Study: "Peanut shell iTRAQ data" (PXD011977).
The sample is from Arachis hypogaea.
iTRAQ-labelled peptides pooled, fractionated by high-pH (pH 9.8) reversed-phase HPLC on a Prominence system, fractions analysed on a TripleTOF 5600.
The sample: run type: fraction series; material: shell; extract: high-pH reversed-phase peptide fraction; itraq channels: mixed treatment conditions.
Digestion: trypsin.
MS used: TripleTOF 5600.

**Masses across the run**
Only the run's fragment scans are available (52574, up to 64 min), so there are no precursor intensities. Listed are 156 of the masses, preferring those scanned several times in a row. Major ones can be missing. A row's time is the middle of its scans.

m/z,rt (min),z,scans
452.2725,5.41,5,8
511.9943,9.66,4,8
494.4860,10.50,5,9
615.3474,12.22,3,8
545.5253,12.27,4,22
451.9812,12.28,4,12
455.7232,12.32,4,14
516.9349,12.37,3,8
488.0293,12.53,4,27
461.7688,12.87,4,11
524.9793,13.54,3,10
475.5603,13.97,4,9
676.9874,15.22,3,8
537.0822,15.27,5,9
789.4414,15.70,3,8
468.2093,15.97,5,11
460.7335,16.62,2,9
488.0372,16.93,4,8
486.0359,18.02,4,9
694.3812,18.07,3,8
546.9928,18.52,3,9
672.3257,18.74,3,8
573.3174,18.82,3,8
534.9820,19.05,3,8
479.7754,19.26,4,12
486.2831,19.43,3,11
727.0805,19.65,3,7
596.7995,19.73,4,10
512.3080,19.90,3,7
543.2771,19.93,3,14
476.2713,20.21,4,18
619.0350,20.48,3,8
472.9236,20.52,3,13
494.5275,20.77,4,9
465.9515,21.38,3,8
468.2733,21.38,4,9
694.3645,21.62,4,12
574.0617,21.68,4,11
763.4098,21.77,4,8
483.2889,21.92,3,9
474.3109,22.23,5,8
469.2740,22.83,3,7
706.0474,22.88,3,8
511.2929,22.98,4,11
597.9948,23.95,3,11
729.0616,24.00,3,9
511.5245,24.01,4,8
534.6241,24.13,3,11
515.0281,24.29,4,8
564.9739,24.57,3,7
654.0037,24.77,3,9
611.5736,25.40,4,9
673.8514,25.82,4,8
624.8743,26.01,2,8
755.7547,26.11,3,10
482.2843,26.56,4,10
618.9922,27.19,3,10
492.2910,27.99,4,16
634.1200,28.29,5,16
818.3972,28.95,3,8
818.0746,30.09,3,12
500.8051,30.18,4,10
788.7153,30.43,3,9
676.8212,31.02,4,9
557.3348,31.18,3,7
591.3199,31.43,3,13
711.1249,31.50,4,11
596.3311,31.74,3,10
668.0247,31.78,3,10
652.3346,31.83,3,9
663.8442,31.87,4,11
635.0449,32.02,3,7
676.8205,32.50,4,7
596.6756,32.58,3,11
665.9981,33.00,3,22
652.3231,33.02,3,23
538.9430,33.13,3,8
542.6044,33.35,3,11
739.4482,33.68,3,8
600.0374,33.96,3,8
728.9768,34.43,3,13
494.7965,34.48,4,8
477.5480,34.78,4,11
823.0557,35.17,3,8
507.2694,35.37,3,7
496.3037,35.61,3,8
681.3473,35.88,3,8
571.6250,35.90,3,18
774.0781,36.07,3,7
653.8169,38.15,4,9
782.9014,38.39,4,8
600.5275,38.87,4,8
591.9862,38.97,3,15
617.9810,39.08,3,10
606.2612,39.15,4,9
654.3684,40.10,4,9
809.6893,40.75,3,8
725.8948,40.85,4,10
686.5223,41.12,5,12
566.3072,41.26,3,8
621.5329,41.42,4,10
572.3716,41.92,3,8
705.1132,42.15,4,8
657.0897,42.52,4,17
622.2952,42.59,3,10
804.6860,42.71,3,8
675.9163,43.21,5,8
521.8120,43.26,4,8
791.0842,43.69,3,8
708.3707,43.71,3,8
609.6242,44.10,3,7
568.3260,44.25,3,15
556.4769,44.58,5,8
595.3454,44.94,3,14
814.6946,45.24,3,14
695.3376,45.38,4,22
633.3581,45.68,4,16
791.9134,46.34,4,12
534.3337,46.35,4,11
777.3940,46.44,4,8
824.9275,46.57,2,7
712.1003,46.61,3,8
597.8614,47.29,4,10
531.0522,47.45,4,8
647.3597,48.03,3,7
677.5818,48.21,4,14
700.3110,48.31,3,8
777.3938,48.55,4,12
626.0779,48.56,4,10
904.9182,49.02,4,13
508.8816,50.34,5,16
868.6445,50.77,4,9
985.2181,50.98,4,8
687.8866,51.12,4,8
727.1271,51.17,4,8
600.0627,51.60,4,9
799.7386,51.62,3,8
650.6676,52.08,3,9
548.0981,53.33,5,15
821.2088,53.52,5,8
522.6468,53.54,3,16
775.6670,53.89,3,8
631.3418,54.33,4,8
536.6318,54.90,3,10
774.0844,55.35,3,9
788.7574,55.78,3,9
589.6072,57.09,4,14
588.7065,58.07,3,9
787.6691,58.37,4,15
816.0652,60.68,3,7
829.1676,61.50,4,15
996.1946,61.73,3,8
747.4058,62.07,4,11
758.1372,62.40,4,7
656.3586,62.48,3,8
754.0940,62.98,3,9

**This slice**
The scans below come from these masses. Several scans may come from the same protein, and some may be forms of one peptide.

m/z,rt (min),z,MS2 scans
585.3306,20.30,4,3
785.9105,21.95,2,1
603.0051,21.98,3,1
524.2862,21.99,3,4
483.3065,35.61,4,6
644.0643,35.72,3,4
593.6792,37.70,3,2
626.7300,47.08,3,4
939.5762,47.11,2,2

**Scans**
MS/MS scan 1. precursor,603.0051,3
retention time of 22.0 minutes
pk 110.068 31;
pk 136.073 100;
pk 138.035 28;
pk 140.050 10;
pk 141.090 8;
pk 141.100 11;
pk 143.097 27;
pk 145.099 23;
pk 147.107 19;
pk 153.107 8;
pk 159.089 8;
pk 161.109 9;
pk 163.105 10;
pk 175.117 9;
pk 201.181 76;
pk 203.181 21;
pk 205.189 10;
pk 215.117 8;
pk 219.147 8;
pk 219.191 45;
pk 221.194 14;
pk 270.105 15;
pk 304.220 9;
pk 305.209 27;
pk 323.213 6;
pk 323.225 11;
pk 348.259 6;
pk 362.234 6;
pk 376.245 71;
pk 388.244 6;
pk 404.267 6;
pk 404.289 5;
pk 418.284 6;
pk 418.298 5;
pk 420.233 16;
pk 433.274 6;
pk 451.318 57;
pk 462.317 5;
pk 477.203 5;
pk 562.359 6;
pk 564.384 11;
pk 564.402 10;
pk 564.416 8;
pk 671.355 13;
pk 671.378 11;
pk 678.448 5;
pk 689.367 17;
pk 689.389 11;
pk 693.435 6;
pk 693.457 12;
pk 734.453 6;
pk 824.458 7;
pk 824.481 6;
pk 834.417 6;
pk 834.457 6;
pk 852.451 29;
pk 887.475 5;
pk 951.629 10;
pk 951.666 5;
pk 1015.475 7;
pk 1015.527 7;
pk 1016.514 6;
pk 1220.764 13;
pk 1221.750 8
Peaks accounted for: [(136.073, "Y immonium"), (305.209, "whole tag"), (348.259, "a1"), (376.245, "b1"), (388.244, "y4-NH3++"), (451.318, "y1"), (564.402, "y2"), (671.378, "b4-H2O"), (689.367, "b4"), (693.435, "y3"), (834.417, "b5-H2O"), (852.451, "b5")]
Proposed peptides:
- [iTRAQ8plex]-APESYYVELK[iTRAQ8plex] (confidence 0.98)

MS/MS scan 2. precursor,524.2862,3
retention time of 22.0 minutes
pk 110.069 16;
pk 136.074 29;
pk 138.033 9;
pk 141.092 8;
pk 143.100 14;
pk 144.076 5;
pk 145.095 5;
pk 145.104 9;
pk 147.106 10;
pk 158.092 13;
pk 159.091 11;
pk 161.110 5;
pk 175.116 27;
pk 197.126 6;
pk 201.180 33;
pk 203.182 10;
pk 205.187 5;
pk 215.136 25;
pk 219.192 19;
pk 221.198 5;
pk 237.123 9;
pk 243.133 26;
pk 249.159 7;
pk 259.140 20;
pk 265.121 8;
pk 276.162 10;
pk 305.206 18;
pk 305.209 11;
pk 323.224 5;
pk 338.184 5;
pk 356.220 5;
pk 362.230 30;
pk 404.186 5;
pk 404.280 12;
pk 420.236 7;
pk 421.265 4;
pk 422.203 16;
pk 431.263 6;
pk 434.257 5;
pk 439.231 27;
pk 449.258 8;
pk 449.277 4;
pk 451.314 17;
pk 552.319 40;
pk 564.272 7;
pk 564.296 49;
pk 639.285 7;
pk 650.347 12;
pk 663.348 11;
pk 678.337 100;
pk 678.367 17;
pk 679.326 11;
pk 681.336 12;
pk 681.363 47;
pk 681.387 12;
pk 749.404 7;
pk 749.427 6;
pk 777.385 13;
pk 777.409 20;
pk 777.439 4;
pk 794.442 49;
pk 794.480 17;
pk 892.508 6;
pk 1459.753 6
Peaks accounted for: [(136.074, "Y immonium"), (158.092, "y1-NH3"), (175.116, "y1"), (237.123, "internal YT-CO"), (243.133, "internal LE"), (259.140, "y2-NH3"), (265.121, "internal YT"), (276.162, "y2"), (356.220, "internal LEI"), (362.230, "b1"), (421.265, "a2"), (422.203, "y3-NH3"), (431.263, "b2-H2O"), (439.231, "y3"), (449.258, "b2"), (552.319, "y4"), (564.296, "b3"), (663.348, "y5-H2O"), (678.337, "b4"), (681.363, "y5"), (777.409, "b5"), (794.442, "y6")]
Proposed peptides:
- [iTRAQ8plex]-GSDNVLEIYTR (confidence 0.99)

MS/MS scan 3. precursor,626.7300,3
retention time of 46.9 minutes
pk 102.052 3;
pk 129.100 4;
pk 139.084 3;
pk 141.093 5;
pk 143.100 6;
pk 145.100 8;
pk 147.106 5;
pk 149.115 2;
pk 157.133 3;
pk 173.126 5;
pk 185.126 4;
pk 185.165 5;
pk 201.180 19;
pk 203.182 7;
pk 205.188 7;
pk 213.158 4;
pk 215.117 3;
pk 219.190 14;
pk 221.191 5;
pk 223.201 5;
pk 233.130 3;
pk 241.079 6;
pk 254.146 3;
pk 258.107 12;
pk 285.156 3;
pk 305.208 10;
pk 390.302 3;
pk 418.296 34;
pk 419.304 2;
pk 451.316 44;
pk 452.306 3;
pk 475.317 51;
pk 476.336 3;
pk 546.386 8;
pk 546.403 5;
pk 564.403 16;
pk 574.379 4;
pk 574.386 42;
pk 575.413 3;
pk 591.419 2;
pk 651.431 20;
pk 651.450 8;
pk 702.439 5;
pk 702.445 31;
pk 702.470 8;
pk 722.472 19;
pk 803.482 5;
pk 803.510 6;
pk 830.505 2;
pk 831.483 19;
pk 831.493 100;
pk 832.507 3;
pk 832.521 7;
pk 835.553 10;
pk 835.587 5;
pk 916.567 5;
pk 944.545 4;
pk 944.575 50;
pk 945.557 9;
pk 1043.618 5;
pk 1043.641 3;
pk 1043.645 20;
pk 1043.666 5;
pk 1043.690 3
Peaks accounted for: [(185.165, "internal LV-CO"), (213.158, "internal LV"), (258.107, "internal QE"), (285.156, "internal GVQ"), (390.302, "a1"), (418.296, "b1"), (451.316, "y1"), (475.317, "b2"), (546.386, "a3"), (564.403, "y2"), (574.386, "b3"), (651.431, "y3"), (702.445, "b4"), (722.472, "y4"), (831.483, "b5"), (835.553, "y5"), (944.575, "b6"), (1043.641, "b7")]
Proposed peptides:
- [iTRAQ8plex]-LGVQELVLASLK[iTRAQ8plex] (confidence 0.99)

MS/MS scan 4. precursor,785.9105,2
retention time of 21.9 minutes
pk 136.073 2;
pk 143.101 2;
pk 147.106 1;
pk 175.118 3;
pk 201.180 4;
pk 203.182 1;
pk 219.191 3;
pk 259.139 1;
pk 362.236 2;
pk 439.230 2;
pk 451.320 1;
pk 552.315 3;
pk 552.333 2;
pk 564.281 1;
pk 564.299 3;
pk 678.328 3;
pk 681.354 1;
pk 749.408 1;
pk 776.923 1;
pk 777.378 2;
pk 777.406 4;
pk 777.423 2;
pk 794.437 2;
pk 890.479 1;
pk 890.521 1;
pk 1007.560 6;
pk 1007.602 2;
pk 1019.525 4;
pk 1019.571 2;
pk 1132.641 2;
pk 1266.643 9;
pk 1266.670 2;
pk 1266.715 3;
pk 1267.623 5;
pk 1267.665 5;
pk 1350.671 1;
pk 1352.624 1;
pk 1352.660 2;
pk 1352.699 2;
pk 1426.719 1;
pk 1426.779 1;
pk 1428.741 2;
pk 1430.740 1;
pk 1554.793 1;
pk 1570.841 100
Same neutral mass as scan 2, at another charge and at about the same time. Shared peaks include scan 2's b3, b4, b5, y1, y3, y4, y5 and y6.
Peaks accounted for: [(136.073, "Y immonium"), (175.118, "y1"), (259.139, "y2-NH3"), (362.236, "b1"), (439.230, "y3"), (552.315, "y4"), (564.299, "b3"), (678.328, "b4"), (681.354, "y5"), (749.408, "a5"), (776.923, "p-H2O++"), (777.406, "b5"), (777.423, "p-H2O++ 13C"), (794.437, "y6"), (890.479, "b6"), (1007.560, "y8"), (1019.525, "b7"), (1570.841, "p")]
Proposed peptides:
- [iTRAQ8plex]-GSDNVLEIYTR (confidence 0.99)

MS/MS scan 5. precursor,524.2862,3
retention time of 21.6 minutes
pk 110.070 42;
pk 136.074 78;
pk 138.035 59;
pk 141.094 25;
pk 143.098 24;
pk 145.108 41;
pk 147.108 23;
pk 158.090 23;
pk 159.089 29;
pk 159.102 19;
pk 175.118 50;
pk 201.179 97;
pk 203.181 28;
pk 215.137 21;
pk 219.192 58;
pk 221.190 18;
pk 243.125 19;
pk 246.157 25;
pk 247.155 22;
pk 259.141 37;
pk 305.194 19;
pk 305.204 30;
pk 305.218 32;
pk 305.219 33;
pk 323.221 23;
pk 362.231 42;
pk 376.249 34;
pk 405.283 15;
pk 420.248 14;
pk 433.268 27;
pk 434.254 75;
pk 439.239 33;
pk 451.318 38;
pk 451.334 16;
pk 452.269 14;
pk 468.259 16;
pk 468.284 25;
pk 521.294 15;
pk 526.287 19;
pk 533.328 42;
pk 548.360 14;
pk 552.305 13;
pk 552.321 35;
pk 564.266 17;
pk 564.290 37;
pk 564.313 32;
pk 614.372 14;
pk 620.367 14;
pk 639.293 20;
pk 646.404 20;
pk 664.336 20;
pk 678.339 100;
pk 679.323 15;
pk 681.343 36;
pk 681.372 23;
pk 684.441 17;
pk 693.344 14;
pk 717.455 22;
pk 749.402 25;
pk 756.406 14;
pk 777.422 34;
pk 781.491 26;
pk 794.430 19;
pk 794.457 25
The same precursor as scan 2 and at about the same time. Recurring here: that scan's b1, b3, b4, y1, y4 and y6.
Peaks accounted for: [(136.074, "Y immonium"), (158.090, "y1-NH3"), (175.118, "y1"), (259.141, "y2-NH3"), (362.231, "b1"), (552.321, "y4"), (564.290, "b3"), (664.336, "y5-NH3"), (678.339, "b4"), (681.343, "y5"), (777.422, "y6-NH3"), (794.430, "y6")]
Proposed peptides:
- [iTRAQ8plex]-GSDNVLEIYTR (confidence 0.99)

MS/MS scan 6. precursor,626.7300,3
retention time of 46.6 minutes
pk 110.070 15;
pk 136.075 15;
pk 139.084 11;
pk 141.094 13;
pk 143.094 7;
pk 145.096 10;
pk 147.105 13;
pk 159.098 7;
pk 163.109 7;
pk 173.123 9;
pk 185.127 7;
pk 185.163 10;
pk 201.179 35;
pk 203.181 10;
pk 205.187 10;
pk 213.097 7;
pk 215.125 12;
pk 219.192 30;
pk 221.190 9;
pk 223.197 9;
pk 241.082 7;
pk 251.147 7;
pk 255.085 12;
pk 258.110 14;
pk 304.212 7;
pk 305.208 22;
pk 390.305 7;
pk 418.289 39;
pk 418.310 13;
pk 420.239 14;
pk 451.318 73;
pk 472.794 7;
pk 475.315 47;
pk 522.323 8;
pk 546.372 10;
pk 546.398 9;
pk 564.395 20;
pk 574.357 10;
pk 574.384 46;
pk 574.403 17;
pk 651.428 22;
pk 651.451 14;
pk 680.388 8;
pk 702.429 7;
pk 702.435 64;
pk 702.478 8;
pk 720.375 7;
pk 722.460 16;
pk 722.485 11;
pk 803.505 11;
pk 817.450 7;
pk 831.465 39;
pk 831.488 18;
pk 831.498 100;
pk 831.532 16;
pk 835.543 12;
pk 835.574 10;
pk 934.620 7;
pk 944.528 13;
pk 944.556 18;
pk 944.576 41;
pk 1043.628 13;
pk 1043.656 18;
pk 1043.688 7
Same precursor as scan 3 and at about the same time. Shared peaks include scan 3's b5, b6, b7, y1, y2, y3, y4 and y5.
Peaks accounted for: [(305.208, "whole tag"), (390.305, "a1"), (418.289, "b1"), (451.318, "y1"), (475.315, "b2"), (546.398, "a3"), (564.395, "y2"), (574.384, "b3"), (651.428, "y3"), (702.435, "b4"), (722.460, "y4"), (831.488, "b5"), (835.543, "y5"), (934.620, "y6"), (944.576, "b6"), (1043.628, "b7")]
Proposed peptides:
- [iTRAQ8plex]-LGVQELVLASLK[iTRAQ8plex] (confidence 0.99)

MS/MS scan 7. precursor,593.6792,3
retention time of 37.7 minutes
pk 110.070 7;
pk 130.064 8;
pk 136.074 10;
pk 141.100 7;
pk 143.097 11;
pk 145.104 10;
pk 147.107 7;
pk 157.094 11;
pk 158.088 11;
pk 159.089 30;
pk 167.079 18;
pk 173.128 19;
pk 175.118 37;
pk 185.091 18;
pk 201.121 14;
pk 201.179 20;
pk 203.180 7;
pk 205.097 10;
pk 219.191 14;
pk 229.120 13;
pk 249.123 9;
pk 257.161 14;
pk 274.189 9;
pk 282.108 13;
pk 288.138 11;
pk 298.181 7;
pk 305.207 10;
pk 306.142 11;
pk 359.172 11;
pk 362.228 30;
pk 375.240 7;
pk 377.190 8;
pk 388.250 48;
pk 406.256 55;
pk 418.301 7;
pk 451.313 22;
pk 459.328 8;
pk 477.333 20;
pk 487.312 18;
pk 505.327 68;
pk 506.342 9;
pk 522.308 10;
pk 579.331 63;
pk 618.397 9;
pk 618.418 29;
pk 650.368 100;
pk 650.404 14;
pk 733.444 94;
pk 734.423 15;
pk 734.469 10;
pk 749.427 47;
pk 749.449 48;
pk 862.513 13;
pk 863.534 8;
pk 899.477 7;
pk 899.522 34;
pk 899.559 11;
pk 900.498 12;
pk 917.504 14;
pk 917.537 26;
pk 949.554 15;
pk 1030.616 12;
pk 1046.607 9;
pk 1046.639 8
Peaks accounted for: [(175.118, "y1"), (205.097, "internal GF"), (229.120, "internal ID"), (249.123, "internal FT"), (257.161, "y2-NH3"), (274.189, "y2"), (298.181, "internal PSL"), (375.240, "y3"), (406.256, "b1"), (477.333, "a2"), (487.312, "b2-H2O"), (505.327, "b2"), (522.308, "y4"), (579.331, "y5"), (618.418, "b3"), (650.368, "y6"), (733.444, "b4"), (749.427, "y7"), (862.513, "y8"), (899.522, "b6-H2O"), (917.537, "b6"), (949.554, "y9"), (1030.616, "b7"), (1046.607, "y10")]
Proposed peptides:
- [iTRAQ8plex]-TVIDPSLVAGFTVR (confidence 0.99)

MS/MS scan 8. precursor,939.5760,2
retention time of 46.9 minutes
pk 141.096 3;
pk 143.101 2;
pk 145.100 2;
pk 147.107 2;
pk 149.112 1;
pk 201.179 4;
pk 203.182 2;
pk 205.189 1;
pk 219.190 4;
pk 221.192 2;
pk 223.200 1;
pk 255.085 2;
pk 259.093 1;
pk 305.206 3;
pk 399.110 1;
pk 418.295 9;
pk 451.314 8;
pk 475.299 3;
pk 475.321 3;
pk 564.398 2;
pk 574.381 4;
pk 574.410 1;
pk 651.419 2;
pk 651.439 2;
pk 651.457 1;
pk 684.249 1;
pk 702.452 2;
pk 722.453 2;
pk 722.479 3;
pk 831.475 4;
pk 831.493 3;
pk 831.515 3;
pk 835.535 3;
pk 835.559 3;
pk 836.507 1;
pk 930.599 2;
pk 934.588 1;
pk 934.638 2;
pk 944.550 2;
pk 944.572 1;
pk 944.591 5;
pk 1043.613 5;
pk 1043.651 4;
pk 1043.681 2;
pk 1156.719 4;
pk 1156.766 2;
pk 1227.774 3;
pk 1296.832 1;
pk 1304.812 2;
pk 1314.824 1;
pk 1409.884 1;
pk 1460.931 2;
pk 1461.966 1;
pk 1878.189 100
Same neutral mass as scan 3, at another charge and at about the same time. The peaks in common include scan 3's b5, b6, b7, y1, y2, y3, y4 and y5.
Peaks accounted for: [(418.295, "b1"), (451.314, "y1"), (475.321, "b2"), (564.398, "y2"), (574.381, "b3"), (651.439, "y3"), (702.452, "b4"), (722.453, "y11-NH3++"), (722.479, "y4"), (831.493, "b5"), (835.559, "y5"), (930.599, "p-H2O++"), (934.638, "y6"), (944.572, "b6"), (1043.651, "b7"), (1156.719, "b8"), (1227.774, "b9"), (1304.812, "y9"), (1314.824, "b10"), (1409.884, "b11-H2O"), (1460.931, "y11"), (1878.189, "p")]
Proposed peptides:
- [iTRAQ8plex]-LGVQELVLASLK[iTRAQ8plex] (confidence 0.99)

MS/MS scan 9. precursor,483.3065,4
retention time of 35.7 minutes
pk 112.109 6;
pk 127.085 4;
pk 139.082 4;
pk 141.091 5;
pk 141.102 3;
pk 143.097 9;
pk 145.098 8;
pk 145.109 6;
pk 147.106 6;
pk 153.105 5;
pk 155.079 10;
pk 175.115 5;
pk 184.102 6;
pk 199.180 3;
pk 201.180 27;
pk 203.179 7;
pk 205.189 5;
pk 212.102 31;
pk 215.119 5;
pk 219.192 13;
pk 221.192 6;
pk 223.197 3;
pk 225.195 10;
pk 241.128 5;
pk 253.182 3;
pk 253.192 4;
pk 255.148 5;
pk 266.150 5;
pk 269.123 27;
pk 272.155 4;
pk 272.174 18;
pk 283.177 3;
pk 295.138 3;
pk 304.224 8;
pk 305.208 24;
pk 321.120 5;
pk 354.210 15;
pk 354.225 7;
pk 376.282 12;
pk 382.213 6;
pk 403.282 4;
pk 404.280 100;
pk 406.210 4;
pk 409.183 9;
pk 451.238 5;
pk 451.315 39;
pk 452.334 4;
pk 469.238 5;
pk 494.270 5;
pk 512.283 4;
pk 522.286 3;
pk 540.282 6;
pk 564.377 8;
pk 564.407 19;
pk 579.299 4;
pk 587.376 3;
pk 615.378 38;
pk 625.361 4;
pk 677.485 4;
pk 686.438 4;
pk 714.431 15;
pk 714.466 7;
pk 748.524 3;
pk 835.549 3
Peaks accounted for: [(212.102, "internal PGG"), (269.123, "internal PGGG"), (376.282, "a1"), (404.280, "b1"), (451.315, "y1"), (469.238, "internal PGGGLS"), (564.407, "y2"), (587.376, "a3"), (615.378, "b3"), (677.485, "y3"), (714.431, "b4"), (748.524, "y4"), (835.549, "y5")]
Proposed peptides:
- [iTRAQ8plex]-VPNVPGGGLSALLK[iTRAQ8plex] (confidence 0.99)

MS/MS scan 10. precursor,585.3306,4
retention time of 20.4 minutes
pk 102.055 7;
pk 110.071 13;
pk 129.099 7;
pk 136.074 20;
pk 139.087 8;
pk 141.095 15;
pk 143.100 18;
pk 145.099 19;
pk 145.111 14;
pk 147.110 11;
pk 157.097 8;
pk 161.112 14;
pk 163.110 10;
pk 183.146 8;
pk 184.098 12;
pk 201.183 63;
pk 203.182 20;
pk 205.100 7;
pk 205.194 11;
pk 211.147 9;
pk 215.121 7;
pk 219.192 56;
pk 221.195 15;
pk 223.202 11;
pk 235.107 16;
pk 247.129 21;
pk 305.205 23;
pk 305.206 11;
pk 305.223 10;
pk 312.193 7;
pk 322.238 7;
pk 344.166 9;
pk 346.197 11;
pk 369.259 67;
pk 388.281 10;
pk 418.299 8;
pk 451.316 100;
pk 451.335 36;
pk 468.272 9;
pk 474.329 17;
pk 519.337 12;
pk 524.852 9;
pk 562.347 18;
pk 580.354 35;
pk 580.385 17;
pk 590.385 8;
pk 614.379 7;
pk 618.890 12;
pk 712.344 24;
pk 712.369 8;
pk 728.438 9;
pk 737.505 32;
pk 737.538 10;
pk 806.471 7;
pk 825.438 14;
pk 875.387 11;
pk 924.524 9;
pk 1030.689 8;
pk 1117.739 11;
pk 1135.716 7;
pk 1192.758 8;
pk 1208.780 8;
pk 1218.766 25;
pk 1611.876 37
Peaks accounted for: [(102.055, "E immonium"), (312.193, "internal PLT"), (369.259, "b1++"), (451.316, "y1"), (474.329, "b3++"), (524.852, "b4++"), (562.347, "y2-H2O"), (580.354, "y2"), (618.890, "b6++"), (737.505, "b1"), (825.438, "y4-NH3"), (1030.689, "b4-H2O"), (1117.739, "b5-H2O"), (1135.716, "b5"), (1218.766, "b6-H2O"), (1611.876, "b9")]
Proposed peptides:
- [iTRAQ8plex]-K[iTRAQ8plex]PLTSTMEDFEK[iTRAQ8plex] (confidence 0.99)

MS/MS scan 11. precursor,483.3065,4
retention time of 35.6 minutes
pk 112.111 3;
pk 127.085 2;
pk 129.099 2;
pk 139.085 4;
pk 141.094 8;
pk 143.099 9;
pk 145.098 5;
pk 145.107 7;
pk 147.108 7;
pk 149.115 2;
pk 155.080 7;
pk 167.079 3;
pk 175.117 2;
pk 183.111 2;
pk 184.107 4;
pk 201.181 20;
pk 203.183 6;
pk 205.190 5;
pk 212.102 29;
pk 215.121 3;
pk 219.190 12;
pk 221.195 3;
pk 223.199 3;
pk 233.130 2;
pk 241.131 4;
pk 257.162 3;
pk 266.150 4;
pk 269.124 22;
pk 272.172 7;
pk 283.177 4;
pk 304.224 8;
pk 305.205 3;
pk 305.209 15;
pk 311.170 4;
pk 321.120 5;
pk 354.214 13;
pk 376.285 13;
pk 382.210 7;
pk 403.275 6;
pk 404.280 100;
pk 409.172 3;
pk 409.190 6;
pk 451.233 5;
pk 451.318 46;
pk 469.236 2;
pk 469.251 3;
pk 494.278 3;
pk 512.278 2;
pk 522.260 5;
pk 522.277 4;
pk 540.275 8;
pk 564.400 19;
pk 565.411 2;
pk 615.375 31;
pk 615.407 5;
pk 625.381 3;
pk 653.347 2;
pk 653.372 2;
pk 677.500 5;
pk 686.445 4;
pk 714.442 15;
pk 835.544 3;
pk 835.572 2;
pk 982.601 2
The same precursor as scan 9 and at about the same time. Recurring here: scan 9's b1, b3, b4, y1 and y2.
Peaks accounted for: [(127.085, "internal PG-CO"), (155.080, "internal PG"), (184.107, "internal PN-CO"), (212.102, "internal PN"), (269.124, "internal PGGG"), (305.209, "whole tag"), (311.170, "internal PNV"), (376.285, "a1"), (382.210, "internal PGGGL"), (404.280, "b1"), (451.318, "y1"), (469.236, "internal PGGGLS"), (564.400, "y2"), (615.375, "b3"), (686.445, "a4"), (714.442, "b4")]
Proposed peptides:
- [iTRAQ8plex]-VPNVPGGGLSALLK[iTRAQ8plex] (confidence 0.90)

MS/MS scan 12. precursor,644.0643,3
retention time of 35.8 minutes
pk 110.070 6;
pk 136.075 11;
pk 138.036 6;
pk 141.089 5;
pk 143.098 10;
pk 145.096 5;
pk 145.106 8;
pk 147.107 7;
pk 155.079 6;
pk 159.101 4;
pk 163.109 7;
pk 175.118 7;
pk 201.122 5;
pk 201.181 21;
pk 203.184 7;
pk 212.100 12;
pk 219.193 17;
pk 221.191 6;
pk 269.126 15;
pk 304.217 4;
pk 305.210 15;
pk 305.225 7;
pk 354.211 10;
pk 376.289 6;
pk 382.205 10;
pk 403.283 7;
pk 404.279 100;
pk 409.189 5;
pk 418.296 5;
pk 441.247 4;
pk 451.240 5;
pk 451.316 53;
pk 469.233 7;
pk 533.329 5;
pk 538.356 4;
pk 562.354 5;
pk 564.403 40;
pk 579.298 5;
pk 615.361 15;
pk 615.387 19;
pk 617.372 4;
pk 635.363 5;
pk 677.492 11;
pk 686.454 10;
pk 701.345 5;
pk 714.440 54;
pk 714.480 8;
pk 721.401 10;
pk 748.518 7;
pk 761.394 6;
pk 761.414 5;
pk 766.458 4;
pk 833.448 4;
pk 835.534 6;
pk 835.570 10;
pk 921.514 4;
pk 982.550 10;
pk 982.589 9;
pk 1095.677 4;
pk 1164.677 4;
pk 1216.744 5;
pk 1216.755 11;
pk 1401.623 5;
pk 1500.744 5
Same neutral mass as scan 9, at another charge and at about the same time. The peaks in common include scan 9's b1, b3, b4, y1, y2, y3 and y4.
Peaks accounted for: [(201.122, "internal LS"), (305.210, "whole tag"), (376.289, "a1"), (382.205, "internal PGGGL"), (404.279, "b1"), (451.316, "y1"), (564.403, "y2"), (615.387, "b3"), (677.492, "y3"), (714.440, "b4"), (748.518, "y4"), (835.570, "y5"), (982.550, "b8"), (1164.677, "b10-H2O"), (1216.755, "y10")]
Proposed peptides:
- [iTRAQ8plex]-VPNVPGGGLSALLK[iTRAQ8plex] (confidence 0.99)

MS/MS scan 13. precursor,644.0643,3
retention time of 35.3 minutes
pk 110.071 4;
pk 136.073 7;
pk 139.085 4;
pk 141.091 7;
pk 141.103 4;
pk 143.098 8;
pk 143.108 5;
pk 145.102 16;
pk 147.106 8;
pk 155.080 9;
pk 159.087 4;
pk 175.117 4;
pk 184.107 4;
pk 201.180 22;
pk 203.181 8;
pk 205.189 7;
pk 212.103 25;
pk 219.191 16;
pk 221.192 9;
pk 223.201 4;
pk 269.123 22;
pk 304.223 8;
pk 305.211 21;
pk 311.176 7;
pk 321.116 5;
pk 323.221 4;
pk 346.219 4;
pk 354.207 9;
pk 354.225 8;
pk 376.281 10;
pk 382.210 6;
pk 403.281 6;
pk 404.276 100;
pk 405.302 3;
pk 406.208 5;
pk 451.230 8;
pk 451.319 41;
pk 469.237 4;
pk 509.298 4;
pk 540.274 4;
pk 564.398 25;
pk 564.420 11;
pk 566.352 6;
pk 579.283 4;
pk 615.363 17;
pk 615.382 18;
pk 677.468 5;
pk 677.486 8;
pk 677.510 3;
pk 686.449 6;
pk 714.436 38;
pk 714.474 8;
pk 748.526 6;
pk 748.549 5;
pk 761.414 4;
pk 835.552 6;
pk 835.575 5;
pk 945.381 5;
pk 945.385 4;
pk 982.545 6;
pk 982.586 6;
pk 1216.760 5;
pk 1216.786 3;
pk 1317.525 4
Same precursor as scan 12. The peaks in common include that scan's b4, b8, y1, y2, y3, y4, y5 and y10.
Peaks accounted for: [(212.103, "internal PGG"), (269.123, "internal PGGG"), (305.211, "whole tag"), (376.281, "a1"), (382.210, "internal PGGGL"), (404.276, "b1"), (451.319, "y1"), (469.237, "internal PGGGLS"), (564.398, "y2"), (615.382, "b3"), (677.486, "y3"), (686.449, "a4"), (714.436, "b4"), (748.526, "y4"), (835.552, "y5"), (982.545, "b8"), (1216.760, "y10")]
Proposed peptides:
- [iTRAQ8plex]-VPNVPGGGLSALLK[iTRAQ8plex] (confidence 0.99)

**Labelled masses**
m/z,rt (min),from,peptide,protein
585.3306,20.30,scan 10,[iTRAQ8plex]-K[iTRAQ8plex]PLTSTMEDFEK[iTRAQ8plex],Homoserine dehydrogenase (A0A444Z2C7)
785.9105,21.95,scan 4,[iTRAQ8plex]-GSDNVLEIYTR,Homoserine dehydrogenase (A0A444Z2C7)
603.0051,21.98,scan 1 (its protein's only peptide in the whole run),[iTRAQ8plex]-APESYYVELK[iTRAQ8plex],Aminotransferase class I/classII large domain-containing protein (A0A445BT26) (rests on one peptide)
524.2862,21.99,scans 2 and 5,[iTRAQ8plex]-GSDNVLEIYTR,Homoserine dehydrogenase (A0A444Z2C7)
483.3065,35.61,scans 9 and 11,[iTRAQ8plex]-VPNVPGGGLSALLK[iTRAQ8plex],Prohibitin (A0A445A755)
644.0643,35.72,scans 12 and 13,[iTRAQ8plex]-VPNVPGGGLSALLK[iTRAQ8plex],Prohibitin (A0A445A755)
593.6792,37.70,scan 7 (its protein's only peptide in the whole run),[iTRAQ8plex]-TVIDPSLVAGFTVR,ATP synthase delta chain (A0A445ATN6) (rests on one peptide)
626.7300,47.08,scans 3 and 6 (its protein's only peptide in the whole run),[iTRAQ8plex]-LGVQELVLASLK[iTRAQ8plex],Homoserine kinase (A0A445EDN7) (rests on one peptide)
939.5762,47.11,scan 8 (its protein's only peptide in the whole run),[iTRAQ8plex]-LGVQELVLASLK[iTRAQ8plex],Homoserine kinase (A0A445EDN7) (rests on one peptide)

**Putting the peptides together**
- Scans 2, 4, 5 and 10: 2 peptides of Homoserine dehydrogenase (Ahy_B05g076004, A0A444Z2C7). These scans cover residues 136-147 and 340-350 of its 385 residues.